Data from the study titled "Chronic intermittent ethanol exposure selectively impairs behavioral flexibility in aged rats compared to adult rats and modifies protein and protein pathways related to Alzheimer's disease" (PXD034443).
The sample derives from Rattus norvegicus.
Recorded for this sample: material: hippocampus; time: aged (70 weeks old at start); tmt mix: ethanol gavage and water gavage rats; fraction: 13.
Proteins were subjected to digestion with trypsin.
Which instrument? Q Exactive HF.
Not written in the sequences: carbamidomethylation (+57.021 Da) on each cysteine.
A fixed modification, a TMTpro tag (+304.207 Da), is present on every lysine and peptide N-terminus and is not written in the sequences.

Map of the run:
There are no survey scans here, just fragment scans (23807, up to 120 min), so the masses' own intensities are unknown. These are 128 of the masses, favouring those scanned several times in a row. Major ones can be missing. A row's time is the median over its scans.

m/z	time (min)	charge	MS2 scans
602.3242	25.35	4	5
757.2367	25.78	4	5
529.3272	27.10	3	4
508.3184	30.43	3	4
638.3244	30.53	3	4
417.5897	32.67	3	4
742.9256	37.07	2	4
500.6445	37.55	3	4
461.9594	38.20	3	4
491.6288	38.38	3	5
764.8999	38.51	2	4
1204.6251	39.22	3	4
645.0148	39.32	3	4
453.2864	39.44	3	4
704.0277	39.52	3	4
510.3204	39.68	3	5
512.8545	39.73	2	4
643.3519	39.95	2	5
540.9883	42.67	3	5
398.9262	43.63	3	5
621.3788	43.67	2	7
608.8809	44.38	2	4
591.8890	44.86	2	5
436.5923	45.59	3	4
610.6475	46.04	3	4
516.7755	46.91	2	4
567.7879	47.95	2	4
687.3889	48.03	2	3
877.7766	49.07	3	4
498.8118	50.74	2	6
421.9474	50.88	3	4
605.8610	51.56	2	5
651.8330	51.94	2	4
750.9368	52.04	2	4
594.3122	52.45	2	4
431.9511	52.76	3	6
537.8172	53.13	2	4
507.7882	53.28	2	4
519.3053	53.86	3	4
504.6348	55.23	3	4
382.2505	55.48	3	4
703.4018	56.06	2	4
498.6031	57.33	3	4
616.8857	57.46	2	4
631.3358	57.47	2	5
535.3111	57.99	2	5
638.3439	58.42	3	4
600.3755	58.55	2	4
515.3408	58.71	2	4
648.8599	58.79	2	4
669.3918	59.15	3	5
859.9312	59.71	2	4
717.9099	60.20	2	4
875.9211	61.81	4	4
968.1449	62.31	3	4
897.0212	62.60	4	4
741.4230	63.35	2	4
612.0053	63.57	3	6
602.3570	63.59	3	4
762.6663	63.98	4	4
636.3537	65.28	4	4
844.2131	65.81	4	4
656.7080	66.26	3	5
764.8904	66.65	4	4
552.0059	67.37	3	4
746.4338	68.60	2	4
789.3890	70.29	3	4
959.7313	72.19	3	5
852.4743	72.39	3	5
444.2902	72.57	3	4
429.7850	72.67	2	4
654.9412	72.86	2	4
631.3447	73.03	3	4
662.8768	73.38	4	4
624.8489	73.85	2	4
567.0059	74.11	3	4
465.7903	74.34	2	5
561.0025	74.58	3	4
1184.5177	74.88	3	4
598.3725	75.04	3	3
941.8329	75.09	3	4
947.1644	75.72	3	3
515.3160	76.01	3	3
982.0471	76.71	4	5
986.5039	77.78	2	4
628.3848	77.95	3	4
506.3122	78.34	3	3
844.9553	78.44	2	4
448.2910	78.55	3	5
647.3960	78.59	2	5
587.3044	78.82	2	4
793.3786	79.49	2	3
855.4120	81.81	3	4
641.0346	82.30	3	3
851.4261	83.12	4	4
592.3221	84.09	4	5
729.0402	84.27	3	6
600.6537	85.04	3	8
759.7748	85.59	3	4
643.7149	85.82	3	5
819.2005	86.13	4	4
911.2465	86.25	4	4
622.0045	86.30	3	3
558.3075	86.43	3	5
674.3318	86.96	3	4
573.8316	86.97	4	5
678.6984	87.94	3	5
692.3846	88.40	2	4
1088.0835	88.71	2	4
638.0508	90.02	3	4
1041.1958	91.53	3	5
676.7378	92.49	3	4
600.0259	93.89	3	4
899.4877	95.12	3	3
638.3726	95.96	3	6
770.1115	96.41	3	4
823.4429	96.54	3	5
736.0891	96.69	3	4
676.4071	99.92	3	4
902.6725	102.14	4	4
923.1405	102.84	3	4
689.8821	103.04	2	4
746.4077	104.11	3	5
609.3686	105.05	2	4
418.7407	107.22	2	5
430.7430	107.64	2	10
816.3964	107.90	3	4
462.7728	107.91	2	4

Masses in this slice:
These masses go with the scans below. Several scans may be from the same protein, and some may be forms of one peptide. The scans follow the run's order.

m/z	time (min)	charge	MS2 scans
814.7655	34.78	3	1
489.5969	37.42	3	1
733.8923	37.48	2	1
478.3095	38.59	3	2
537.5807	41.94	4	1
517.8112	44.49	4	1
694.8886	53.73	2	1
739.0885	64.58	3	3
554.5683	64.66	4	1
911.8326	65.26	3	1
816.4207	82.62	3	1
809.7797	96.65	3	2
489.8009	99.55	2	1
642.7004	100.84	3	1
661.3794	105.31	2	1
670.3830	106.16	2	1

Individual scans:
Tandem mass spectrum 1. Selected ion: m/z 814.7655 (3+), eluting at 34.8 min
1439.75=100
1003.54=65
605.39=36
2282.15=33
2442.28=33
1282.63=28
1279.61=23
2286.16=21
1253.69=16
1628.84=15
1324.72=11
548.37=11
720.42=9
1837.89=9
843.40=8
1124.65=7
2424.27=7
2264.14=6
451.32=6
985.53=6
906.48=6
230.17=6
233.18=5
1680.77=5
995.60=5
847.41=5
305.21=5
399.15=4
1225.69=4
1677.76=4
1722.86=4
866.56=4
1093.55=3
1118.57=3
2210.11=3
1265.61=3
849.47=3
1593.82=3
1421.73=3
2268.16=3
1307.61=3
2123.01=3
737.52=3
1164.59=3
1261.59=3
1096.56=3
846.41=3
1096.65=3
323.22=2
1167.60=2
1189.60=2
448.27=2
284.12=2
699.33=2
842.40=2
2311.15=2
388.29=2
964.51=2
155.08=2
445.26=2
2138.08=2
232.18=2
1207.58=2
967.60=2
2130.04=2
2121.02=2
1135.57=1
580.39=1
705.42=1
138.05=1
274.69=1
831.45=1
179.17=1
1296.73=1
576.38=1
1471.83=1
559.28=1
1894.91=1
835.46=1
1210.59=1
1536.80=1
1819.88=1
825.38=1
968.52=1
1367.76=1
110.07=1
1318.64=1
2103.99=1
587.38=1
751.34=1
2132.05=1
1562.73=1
Peptide: KEEEEADPGEDGPK
Est. probability: 0.99
Peak identities: 155.08 internal-PG | 274.69 y2^2 | 284.12 internal-ADP | 305.21 cleaved tag | 399.15 internal-DPGE | 451.32 y1 | 548.37 y2 | 587.38 y3-H2O | 605.39 y3 | 720.42 y4 | 737.52 b1 | 831.45 y5-H2O | 849.47 y5 | 866.56 b2 | 906.48 y6 | 967.60 a3 | 985.53 y7-H2O | 995.60 b3 | 1003.54 y7 | 1096.65 a4 | 1118.57 y8 | 1124.65 b4 | 1189.60 y9 | 1225.69 a5 | 1253.69 b5 | 1296.73 a6 | 1318.64 y10 | 1324.72 b6 | 1421.73 b7-H2O | 1439.75 b7 | 1536.80 b8 | 1593.82 b9 | 1722.86 b10 | 1819.88 b11-H2O | 1837.89 b11 | 1894.91 b12 | 2442.28 parent

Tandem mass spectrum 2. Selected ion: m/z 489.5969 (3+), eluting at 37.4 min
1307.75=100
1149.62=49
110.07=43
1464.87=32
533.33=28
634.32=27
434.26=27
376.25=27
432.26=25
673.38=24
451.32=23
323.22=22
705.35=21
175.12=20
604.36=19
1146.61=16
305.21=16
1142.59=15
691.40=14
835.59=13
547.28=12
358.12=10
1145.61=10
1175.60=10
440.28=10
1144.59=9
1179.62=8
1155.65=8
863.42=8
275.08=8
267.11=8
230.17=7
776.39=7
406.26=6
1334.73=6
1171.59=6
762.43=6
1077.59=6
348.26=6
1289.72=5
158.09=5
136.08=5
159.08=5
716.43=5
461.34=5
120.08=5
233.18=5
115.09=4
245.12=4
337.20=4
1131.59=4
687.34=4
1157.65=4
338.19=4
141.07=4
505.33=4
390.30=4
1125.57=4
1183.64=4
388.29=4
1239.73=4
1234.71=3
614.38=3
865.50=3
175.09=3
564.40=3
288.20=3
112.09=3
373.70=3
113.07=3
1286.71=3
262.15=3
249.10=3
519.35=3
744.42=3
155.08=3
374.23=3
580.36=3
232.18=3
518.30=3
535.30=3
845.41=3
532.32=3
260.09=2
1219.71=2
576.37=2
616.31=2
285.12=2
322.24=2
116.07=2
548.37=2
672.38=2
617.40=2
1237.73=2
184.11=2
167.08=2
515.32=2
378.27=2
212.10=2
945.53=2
Peptide: EVASAASDGLSR
Est. probability: 0.99
Peak identities: 112.09 R-NH3 immonium | 158.09 y1-NH3 | 175.12 y1 | 245.12 y2-NH3 | 260.09 internal-SDG | 262.15 y2 | 305.21 cleaved tag | 406.26 a1 | 432.26 y4 | 434.26 b1 | 505.33 a2 | 515.32 b2-H2O | 533.33 b2 | 547.28 y5 | 576.37 a3 | 604.36 b3 | 616.31 y6-H2O | 634.32 y6 | 673.38 b4-H2O | 687.34 y7-H2O | 691.40 b4 | 705.35 y7 | 744.42 b5-H2O | 762.43 b5 | 776.39 y8 | 845.41 y9-H2O | 863.42 y9

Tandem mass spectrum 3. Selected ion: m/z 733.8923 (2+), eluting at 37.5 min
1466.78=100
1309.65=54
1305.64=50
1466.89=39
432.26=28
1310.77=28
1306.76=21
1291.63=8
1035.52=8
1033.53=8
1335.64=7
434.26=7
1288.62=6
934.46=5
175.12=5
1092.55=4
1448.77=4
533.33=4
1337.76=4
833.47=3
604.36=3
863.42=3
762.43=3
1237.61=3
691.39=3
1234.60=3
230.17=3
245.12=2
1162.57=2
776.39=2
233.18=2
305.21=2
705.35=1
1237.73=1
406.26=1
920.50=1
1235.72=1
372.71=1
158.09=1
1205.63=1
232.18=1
Same neutral mass as scan 2, at another charge and at about the same time. The peaks in common include scan 2's b3, b4, b5, y1, y4, y7, y8 and y9.
Peptide: EVASAASDGLSR
Est. probability: 0.99
Peak identities: 158.09 y1-NH3 | 175.12 y1 | 245.12 y2-NH3 | 305.21 cleaved tag | 406.26 a1 | 432.26 y4 | 434.26 b1 | 533.33 b2 | 604.36 b3 | 691.39 b4 | 705.35 y7 | 762.43 b5 | 776.39 y8 | 833.47 b6 | 863.42 y9 | 920.50 b7 | 934.46 y10 | 1033.53 y11 | 1035.52 b8 | 1092.55 b9 | 1205.63 b10 | 1466.78 parent

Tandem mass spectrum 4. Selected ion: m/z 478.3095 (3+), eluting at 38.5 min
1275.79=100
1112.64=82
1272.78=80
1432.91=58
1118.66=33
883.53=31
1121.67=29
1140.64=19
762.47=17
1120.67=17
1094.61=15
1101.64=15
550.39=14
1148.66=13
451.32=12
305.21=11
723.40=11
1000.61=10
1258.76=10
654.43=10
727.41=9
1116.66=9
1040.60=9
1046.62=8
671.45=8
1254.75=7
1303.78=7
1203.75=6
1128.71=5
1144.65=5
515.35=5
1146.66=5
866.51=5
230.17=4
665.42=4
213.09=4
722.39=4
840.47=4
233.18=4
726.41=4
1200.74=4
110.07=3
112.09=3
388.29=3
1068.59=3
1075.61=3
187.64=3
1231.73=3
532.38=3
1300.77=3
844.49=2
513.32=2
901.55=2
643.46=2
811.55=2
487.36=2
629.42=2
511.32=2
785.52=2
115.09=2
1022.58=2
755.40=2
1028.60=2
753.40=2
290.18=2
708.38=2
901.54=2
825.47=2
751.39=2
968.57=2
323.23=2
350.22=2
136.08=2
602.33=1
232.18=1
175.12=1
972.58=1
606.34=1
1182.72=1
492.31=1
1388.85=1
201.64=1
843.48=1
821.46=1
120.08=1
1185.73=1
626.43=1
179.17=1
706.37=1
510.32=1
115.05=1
Peptide: PLRPDVK
Est. probability: 0.85
Peak identities: 112.09 R-NH3 immonium | 305.21 cleaved tag | 451.32 y1 | 487.36 a2 | 515.35 b2 | 532.38 y2-H2O | 550.39 y2 | 643.46 a3 | 654.43 b3-NH3 | 665.42 y3 | 671.45 b3 | 762.47 y4 | 866.51 b5-NH3 | 883.53 b5 | 901.54 y5-NH3 | 1432.91 parent

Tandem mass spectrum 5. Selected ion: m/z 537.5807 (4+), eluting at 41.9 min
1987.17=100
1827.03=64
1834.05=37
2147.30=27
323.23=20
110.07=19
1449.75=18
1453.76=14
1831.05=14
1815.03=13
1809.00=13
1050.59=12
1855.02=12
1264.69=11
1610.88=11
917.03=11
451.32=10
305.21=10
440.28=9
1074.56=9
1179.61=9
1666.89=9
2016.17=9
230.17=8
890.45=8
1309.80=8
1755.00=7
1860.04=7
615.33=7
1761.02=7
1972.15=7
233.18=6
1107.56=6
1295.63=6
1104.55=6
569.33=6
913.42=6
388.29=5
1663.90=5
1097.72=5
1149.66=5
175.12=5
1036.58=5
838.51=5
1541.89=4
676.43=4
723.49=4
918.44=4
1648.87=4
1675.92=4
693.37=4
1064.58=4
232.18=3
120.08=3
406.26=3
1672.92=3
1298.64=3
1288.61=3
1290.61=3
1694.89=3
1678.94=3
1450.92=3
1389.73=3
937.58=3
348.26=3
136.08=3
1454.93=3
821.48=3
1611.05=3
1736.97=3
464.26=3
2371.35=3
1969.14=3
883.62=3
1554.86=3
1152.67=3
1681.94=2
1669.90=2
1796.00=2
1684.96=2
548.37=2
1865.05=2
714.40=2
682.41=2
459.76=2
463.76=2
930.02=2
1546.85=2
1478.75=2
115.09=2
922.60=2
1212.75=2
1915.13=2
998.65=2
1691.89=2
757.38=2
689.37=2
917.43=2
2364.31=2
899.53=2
Peptide: TYLRPDVDKK
Est. probability: 0.90
Peak identities: 136.08 Y immonium | 305.21 cleaved tag | 406.26 b1 | 451.32 y1 | 569.33 b2 | 682.41 b3 | 821.48 b4-NH3 | 838.51 b4 | 883.62 y2 | 998.65 y3 | 1050.59 b6 | 1097.72 y4 | 1149.66 b7 | 1212.75 y5 | 1264.69 b8 | 1309.80 y6 | 2147.30 parent

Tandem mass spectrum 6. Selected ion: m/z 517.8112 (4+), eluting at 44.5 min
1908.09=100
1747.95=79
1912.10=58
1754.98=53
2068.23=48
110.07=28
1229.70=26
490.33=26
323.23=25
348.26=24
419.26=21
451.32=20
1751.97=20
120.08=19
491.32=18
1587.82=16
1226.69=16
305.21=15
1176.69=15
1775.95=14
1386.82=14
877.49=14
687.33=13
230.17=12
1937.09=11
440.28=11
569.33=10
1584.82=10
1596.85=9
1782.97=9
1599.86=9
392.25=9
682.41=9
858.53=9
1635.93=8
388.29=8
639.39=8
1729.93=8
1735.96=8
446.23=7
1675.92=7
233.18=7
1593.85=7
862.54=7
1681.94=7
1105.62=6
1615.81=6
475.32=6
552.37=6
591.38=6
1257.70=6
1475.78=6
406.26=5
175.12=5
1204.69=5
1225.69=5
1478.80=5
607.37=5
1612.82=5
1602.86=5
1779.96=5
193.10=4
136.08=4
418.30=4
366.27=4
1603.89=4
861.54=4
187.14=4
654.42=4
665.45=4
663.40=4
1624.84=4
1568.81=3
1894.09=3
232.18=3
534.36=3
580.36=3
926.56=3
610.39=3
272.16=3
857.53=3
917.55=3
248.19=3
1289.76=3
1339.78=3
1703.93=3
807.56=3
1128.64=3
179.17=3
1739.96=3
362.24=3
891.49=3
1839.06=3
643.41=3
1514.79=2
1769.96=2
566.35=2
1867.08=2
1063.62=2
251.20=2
Peptide: TYIPPKGETK with a sodium ion in place of a proton (+21.982 Da); the site is not settled
Est. probability: 0.40
Peak identities: 136.08 Y immonium | 305.21 cleaved tag | 406.26 b1 | 451.32 y1 | 534.36 y2-H2O | 552.37 y2 | 569.33 b2 | 654.42 a3 | 682.41 b3 | 1289.76 y6 | 1386.82 y7 | 2068.23 parent

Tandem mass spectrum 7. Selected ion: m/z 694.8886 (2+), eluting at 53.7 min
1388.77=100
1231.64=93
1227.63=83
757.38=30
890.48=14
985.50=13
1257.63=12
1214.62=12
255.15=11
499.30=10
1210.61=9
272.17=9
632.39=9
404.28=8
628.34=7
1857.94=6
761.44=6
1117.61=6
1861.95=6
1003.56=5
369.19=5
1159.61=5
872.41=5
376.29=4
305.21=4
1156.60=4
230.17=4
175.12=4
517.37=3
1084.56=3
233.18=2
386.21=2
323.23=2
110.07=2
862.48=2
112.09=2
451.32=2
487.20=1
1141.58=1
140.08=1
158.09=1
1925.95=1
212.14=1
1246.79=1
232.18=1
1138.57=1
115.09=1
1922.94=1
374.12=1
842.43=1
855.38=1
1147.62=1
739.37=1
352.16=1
Peptide: VIDEELNPR
Est. probability: 0.99
Peak identities: 112.09 R-NH3 immonium | 158.09 y1-NH3 | 175.12 y1 | 255.15 y2-NH3 | 272.17 y2 | 305.21 cleaved tag | 369.19 y3-NH3 | 374.12 internal-DEE | 376.29 a1 | 386.21 y3 | 404.28 b1 | 487.20 internal-IDEE | 499.30 y4 | 517.37 b2 | 628.34 y5 | 632.39 b3 | 739.37 y6-H2O | 757.38 y6 | 761.44 b4 | 855.38 y7-NH3 | 862.48 a5 | 872.41 y7 | 890.48 b5 | 985.50 y8 | 1003.56 b6 | 1117.61 b7 | 1388.77 parent

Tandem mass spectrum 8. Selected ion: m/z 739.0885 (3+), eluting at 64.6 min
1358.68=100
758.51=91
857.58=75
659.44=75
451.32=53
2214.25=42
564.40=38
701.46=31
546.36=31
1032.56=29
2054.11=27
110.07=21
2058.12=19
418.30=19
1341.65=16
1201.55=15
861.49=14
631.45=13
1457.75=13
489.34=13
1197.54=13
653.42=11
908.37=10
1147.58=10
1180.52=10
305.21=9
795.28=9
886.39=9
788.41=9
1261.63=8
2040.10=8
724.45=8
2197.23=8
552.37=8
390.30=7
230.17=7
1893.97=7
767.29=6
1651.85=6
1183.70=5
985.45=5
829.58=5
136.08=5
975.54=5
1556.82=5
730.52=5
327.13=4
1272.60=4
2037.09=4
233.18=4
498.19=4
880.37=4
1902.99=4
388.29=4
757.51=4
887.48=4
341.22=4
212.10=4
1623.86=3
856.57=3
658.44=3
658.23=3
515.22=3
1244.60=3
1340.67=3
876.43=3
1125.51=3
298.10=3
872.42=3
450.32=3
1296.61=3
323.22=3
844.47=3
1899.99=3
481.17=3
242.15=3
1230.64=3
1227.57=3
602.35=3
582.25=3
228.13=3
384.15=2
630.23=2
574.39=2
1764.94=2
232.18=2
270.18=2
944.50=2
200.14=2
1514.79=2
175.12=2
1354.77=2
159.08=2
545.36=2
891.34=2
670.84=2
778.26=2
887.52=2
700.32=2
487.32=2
Peptide: LAGIVVPNDGNCHLK
Est. probability: 0.99
Peak identities: 110.07 H immonium | 212.10 internal-PN | 242.15 internal-AGI | 270.18 internal-GIV | 298.10 internal-CH | 305.21 cleaved tag | 327.13 internal-PND | 341.22 internal-AGIV | 384.15 internal-PNDG | 390.30 a1 | 418.30 b1 | 451.32 y1 | 489.34 b2 | 498.19 internal-PNDGN | 546.36 b3 | 564.40 y2 | 631.45 a4 | 658.23 internal-PNDGNC | 659.44 b4 | 670.84 y9-H2O^2 | 701.46 y3 | 730.52 a5 | 758.51 b5 | 829.58 a6 | 844.47 y4-NH3 | 857.58 b6 | 861.49 y4 | 975.54 y5 | 1032.56 y6 | 1147.58 y7 | 1183.70 b9 | 1244.60 y8-NH3 | 1261.63 y8 | 1340.67 y9-H2O | 1341.65 y9-NH3 | 1354.77 b11 | 1358.68 y9 | 1457.75 y10 | 1514.79 b12 | 1556.82 y11 | 1623.86 a13 | 1651.85 b13 | 1764.94 b14

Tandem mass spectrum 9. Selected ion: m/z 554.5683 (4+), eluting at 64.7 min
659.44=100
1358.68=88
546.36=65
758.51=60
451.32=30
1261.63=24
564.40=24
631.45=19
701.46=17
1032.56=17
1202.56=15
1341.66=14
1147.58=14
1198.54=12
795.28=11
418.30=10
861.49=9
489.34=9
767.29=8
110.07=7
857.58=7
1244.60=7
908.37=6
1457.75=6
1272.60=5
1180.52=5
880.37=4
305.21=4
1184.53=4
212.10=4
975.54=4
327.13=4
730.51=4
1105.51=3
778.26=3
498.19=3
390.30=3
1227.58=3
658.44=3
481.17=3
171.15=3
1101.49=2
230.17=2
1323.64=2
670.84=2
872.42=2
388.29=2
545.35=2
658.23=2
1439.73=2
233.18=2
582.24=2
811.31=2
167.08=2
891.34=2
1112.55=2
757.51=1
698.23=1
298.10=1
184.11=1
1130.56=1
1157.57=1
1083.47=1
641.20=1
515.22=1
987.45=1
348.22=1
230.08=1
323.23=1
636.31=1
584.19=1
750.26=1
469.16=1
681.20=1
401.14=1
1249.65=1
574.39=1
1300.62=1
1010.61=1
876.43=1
Same neutral mass as scan 8, in a different charge state and at about the same time. Shared peaks include that scan's y3, y4, y5, y6, y7, y8, y9 and y10.
Peptide: LAGIVVPNDGNCHLK
Est. probability: 0.99
Peak identities: 110.07 H immonium | 184.11 internal-PN-CO | 212.10 internal-PN | 230.08 internal-ND | 298.10 internal-CH | 305.21 cleaved tag | 327.13 internal-PND | 390.30 a1 | 401.14 internal-NDGN | 418.30 b1 | 451.32 y1 | 469.16 internal-GNCH | 489.34 b2 | 498.19 internal-PNDGN | 546.36 b3 | 564.40 y2 | 631.45 a4 | 658.23 internal-PNDGNC | 659.44 b4 | 670.84 y9-H2O^2 | 701.46 y3 | 730.51 a5 | 758.51 b5 | 857.58 b6 | 861.49 y4 | 975.54 y5 | 1032.56 y6 | 1130.56 y7-NH3 | 1147.58 y7 | 1244.60 y8-NH3 | 1261.63 y8 | 1341.66 y9-NH3 | 1358.68 y9 | 1439.73 y10-H2O | 1457.75 y10

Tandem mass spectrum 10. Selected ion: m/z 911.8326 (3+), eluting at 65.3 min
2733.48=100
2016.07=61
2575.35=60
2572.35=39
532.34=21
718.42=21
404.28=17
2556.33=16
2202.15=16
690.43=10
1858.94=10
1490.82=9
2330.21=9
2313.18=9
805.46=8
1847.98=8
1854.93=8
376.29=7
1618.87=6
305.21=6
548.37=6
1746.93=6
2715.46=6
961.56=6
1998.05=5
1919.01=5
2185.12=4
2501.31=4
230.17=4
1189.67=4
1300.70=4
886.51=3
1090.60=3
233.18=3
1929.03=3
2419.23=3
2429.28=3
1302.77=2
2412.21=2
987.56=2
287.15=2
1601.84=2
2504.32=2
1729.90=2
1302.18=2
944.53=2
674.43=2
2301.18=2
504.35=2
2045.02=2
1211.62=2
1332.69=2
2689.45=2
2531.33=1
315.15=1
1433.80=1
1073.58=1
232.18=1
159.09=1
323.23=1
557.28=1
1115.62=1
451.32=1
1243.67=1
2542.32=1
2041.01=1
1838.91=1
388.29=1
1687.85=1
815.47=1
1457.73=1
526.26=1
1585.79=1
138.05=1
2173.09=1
Peptide: VQWPATQQGMLVERPCPK
Est. probability: 0.99
Peak identities: 159.09 W immonium | 287.15 internal-QW-CO | 305.21 cleaved tag | 315.15 internal-QW | 376.29 a1 | 404.28 b1 | 451.32 y1 | 504.35 a2 | 526.26 internal-PATQQ | 532.34 b2 | 548.37 y2 | 690.43 a3 | 718.42 b3 | 805.46 y4 | 815.47 b4 | 886.51 b5 | 944.53 y5-NH3 | 961.56 y5 | 987.56 b6 | 1073.58 y6-NH3 | 1090.60 y6 | 1115.62 b7 | 1189.67 y7 | 1243.67 b8 | 1300.70 b9 | 1433.80 y9 | 1490.82 y10 | 1601.84 y11-NH3 | 1618.87 y11 | 1729.90 y12-NH3 | 1746.93 y12 | 1847.98 y13 | 1919.01 y14 | 1929.03 b14 | 1998.05 y15-H2O | 2016.07 y15 | 2185.12 y16-NH3 | 2202.15 y16 | 2313.18 y17-NH3 | 2330.21 y17 | 2733.48 parent

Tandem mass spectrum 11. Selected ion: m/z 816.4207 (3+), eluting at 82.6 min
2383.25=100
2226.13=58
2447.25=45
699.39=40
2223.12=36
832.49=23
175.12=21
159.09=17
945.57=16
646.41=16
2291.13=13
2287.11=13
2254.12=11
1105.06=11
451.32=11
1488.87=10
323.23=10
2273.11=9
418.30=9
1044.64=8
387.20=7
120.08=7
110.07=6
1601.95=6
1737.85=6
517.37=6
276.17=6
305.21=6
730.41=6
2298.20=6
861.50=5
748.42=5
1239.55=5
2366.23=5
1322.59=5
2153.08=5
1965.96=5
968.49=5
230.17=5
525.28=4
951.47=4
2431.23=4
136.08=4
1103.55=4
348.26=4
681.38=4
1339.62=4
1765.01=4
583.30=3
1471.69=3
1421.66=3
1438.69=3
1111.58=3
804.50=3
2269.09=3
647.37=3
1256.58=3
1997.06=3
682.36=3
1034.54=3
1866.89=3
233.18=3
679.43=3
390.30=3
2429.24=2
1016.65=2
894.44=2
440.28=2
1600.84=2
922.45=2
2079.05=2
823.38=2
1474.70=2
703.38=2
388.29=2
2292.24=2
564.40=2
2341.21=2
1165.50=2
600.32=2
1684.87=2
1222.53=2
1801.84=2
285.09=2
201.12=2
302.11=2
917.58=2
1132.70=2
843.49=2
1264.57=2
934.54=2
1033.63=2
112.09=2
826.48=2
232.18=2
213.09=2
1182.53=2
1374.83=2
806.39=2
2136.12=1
Peptide: LVEWIVM[Oxidation]QCGPDVGRPDR
Est. probability: 0.99
Peak identities: 112.09 R-NH3 immonium | 159.09 W immonium | 175.12 y1 | 305.21 cleaved tag | 387.20 y3 | 390.30 a1 | 418.30 b1 | 517.37 b2 | 525.28 internal-PDVGR | 583.30 y5-NH3 | 600.32 y5 | 646.41 b3 | 681.38 y6-H2O | 682.36 y6-NH3 | 699.39 y6 | 804.50 a4 | 832.49 b4 | 894.44 y8-NH3 | 917.58 a5 | 945.57 b5 | 951.47 y9-NH3 | 968.49 y9 | 1016.65 a6 | 1044.64 b6 | 1239.55 y11-NH3 | 1256.58 y11 | 1339.62 y12-CH4SO | 1438.69 y13-CH4SO | 1684.87 b12-CH4SO | 1737.85 y15-CH4SO | 1801.84 y15 | 1866.89 y16-CH4SO | 1965.96 y17-CH4SO | 1997.06 b15-CH4SO | 2447.25 parent

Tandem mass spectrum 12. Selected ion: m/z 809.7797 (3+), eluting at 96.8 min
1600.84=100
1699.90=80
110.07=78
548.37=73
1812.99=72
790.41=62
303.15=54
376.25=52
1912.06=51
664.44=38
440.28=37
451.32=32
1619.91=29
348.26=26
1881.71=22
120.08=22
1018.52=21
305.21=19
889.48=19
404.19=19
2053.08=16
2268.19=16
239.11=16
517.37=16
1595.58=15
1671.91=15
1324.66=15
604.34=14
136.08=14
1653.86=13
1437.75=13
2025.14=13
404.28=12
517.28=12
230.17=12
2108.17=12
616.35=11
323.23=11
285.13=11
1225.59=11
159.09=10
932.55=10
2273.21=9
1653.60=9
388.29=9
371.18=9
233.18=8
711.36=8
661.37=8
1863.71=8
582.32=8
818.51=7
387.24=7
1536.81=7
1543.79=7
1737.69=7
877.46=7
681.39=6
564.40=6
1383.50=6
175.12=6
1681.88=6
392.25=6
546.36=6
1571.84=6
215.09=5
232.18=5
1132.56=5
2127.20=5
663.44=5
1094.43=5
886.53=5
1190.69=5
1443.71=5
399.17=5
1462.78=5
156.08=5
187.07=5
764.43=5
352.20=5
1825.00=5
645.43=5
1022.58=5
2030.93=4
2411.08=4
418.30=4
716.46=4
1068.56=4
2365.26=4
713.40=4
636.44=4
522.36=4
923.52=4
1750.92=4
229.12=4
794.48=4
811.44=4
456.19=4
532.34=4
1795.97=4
Peptide: unassigned

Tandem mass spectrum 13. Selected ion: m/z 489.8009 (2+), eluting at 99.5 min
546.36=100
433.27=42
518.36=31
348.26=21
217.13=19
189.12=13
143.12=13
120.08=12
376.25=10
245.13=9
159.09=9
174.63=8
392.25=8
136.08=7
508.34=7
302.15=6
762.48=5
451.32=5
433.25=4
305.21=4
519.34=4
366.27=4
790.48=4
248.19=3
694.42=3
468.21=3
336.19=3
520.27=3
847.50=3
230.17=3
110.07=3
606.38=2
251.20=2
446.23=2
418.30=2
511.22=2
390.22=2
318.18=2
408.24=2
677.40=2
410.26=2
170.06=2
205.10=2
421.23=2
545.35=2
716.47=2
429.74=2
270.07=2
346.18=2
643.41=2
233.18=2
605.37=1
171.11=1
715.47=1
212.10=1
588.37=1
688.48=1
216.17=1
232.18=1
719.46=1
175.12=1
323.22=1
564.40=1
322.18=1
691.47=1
Peptide: AGLPFGL
Est. probability: 0.95
Peak identities: 120.08 F immonium | 171.11 y2-H2O | 189.12 y2 | 205.10 internal-FG | 217.13 internal-PF-CO | 245.13 internal-PF | 302.15 internal-PFG | 305.21 cleaved tag | 318.18 y3-H2O | 336.19 y3 | 348.26 a1 | 376.25 b1 | 433.25 y4 | 433.27 b2 | 518.36 a3 | 546.36 b3 | 643.41 b4 | 762.48 a5 | 790.48 b5 | 847.50 b6

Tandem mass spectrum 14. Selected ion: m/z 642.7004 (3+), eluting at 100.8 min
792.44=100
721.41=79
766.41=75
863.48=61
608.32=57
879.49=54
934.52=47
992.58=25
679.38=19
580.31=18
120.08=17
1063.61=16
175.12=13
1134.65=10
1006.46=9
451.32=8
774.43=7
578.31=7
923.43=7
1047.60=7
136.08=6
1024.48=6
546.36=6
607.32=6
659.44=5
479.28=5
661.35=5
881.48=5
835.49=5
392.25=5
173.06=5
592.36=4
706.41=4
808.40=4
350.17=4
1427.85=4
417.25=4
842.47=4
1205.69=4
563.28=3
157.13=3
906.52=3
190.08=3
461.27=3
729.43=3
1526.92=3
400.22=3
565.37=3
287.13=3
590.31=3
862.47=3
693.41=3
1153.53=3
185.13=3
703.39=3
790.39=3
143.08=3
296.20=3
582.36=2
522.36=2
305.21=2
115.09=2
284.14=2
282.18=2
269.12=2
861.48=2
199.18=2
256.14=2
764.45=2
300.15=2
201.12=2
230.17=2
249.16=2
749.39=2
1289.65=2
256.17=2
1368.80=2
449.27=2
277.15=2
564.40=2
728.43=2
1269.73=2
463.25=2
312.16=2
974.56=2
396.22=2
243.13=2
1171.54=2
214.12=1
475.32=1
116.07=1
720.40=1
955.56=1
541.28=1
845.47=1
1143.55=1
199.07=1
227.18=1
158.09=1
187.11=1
Peptide: SSELAAALLSVYLER
Est. probability: 0.99
Peak identities: 115.09 internal-AA-CO | 136.08 Y immonium | 143.08 internal-AA | 157.13 internal-LA-CO | 158.09 y1-NH3 | 175.12 y1 | 185.13 internal-LA | 187.11 internal-SV | 199.18 internal-LL-CO | 201.12 internal-LS | 214.12 internal-AAA | 227.18 internal-LL | 243.13 internal-EL | 249.16 internal-YL-CO | 256.17 internal-LAA | 277.15 internal-YL | 287.13 y2-NH3 | 305.21 cleaved tag | 350.17 internal-SVY | 392.25 b1 | 400.22 y3-NH3 | 417.25 y3 | 461.27 b2-H2O | 463.25 internal-LSVY | 479.28 b2 | 563.28 y4-NH3 | 580.31 y4 | 590.31 b3-H2O | 608.32 b3 | 679.38 y5 | 693.41 a4 | 703.39 b4-H2O | 721.41 b4 | 764.45 a5 | 766.41 y6 | 774.43 b5-H2O | 792.44 b5 | 835.49 a6 | 845.47 b6-H2O | 861.48 y7-H2O | 862.47 y7-NH3 | 863.48 b6 | 879.49 y7 | 906.52 a7 | 934.52 b7 | 974.56 y8-H2O | 992.58 y8 | 1047.60 b8 | 1063.61 y9 | 1134.65 y10 | 1205.69 y11

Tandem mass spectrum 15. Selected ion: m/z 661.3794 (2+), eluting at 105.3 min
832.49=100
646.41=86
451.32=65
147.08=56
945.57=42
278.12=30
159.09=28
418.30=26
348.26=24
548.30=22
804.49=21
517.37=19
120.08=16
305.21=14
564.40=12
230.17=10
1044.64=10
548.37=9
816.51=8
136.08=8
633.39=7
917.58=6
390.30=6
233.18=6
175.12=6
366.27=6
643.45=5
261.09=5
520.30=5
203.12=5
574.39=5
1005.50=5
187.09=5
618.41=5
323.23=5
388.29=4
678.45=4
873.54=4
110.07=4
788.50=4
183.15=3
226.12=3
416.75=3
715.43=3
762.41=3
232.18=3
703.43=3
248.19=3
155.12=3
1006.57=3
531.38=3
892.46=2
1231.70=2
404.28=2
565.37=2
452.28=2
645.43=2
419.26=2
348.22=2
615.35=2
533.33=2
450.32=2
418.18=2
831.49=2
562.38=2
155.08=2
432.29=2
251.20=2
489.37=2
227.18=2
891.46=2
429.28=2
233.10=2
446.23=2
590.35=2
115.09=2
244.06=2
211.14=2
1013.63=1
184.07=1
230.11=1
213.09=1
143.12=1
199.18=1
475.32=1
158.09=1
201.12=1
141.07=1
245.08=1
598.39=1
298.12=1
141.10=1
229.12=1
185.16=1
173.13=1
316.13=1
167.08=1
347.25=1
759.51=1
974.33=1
Relative to scan 11, the neutral mass is about 1125.50 Da lighter. Shared peaks include that scan's b1, b2, b3, b4, b5 and b6.
Peptide: LVEWIVMQ
Est. probability: 0.99
Peak identities: 147.08 y1 | 159.09 W immonium | 201.12 internal-VE-CO | 229.12 internal-VE | 261.09 y2-NH3 | 278.12 y2 | 298.12 internal-EW-H2O | 305.21 cleaved tag | 316.13 internal-EW | 390.30 a1 | 418.30 b1 | 489.37 a2 | 517.37 b2 | 618.41 a3 | 646.41 b3 | 804.49 a4 | 832.49 b4 | 917.58 a5 | 945.57 b5 | 1044.64 b6

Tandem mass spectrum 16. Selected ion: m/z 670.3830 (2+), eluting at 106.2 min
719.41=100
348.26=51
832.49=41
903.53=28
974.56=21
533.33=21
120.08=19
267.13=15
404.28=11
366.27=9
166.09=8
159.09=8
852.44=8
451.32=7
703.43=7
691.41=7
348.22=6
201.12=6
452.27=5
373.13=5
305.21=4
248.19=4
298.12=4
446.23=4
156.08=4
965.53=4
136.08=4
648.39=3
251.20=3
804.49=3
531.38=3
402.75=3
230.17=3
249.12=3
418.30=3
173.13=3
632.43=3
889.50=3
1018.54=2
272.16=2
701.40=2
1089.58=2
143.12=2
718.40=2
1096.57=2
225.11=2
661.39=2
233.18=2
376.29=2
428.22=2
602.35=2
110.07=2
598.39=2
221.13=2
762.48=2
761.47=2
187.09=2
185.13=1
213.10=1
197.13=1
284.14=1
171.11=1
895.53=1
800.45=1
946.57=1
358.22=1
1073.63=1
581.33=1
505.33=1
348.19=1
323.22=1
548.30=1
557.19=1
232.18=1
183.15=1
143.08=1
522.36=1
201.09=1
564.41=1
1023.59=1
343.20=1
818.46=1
Peptide: VEWIAAVTF
Est. probability: 0.99
Peak identities: 120.08 F immonium | 143.08 internal-AA | 143.12 internal-AV-CO | 159.09 W immonium | 166.09 y1 | 171.11 internal-AV | 173.13 internal-VT-CO | 185.13 internal-IA | 201.12 internal-VT | 249.12 y2-H2O | 267.13 y2 | 272.16 internal-AVT | 305.21 cleaved tag | 343.20 internal-AAVT | 348.19 y3-H2O | 376.29 a1 | 404.28 b1 | 505.33 a2 | 533.33 b2 | 691.41 a3 | 701.40 b3-H2O | 719.41 b3 | 804.49 a4 | 832.49 b4 | 903.53 b5 | 946.57 a6 | 974.56 b6 | 1073.63 b7

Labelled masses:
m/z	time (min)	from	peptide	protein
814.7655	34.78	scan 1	KEEEEADPGEDGPK	Cacna1a
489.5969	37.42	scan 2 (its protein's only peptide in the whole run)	EVASAASDGLSR	Plekho2 (rests on one peptide)
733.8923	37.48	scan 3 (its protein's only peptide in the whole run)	EVASAASDGLSR	Plekho2 (rests on one peptide)
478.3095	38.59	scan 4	PLRPDVK	Cacna1a
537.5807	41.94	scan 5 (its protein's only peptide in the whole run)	TYLRPDVDKK	Doc2a (rests on one peptide)
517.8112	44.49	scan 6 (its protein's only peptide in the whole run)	TYIPPKGETK with a sodium ion in place of a proton (+21.982 Da) (unlocalised) (only a guess)	Hmgb1, if the peptide is right (rests on one peptide)
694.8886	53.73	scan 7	VIDEELNPR	Esyt1
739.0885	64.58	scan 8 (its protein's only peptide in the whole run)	LAGIVVPNDGNCHLK	Itgb8 (rests on one peptide)
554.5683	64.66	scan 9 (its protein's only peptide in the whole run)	LAGIVVPNDGNCHLK	Itgb8 (rests on one peptide)
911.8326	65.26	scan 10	VQWPATQQGMLVERPCPK	Adgrl1
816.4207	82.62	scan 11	LVEWIVM[Oxidation]QCGPDVGRPDR	Tagln
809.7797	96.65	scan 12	unlabelled	-
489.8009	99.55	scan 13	AGLPFGL	Adgrl1
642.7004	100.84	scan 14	SSELAAALLSVYLER	Esyt1
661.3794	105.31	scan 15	LVEWIVMQ	Tagln
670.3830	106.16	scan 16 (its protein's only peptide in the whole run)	VEWIAAVTF	Cisd1 (rests on one peptide)

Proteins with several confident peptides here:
- Scans 1 and 4: 2 peptides of Voltage-dependent P/Q-type calcium channel subunit alpha-1A (Cacna1a, P54282). These scans cover residues 811-817 and 1154-1167 of its 2212 residues.
- Scans 7 and 14: 2 peptides of Extended synaptotagmin-1 (Esyt1, A6KSE8). These scans cover residues 365-373 and 781-795 of its 1088 residues.
- Scans 10 and 13: 2 peptides of Adhesion G protein-coupled receptor L1 (Adgrl1, O88917). These scans cover residues 28-34 and 488-505 of its 1515 residues.
- Scans 11 and 15: 2 peptides of Transgelin (Tagln, P31232). These scans cover residues 30-47 of its 201 residues.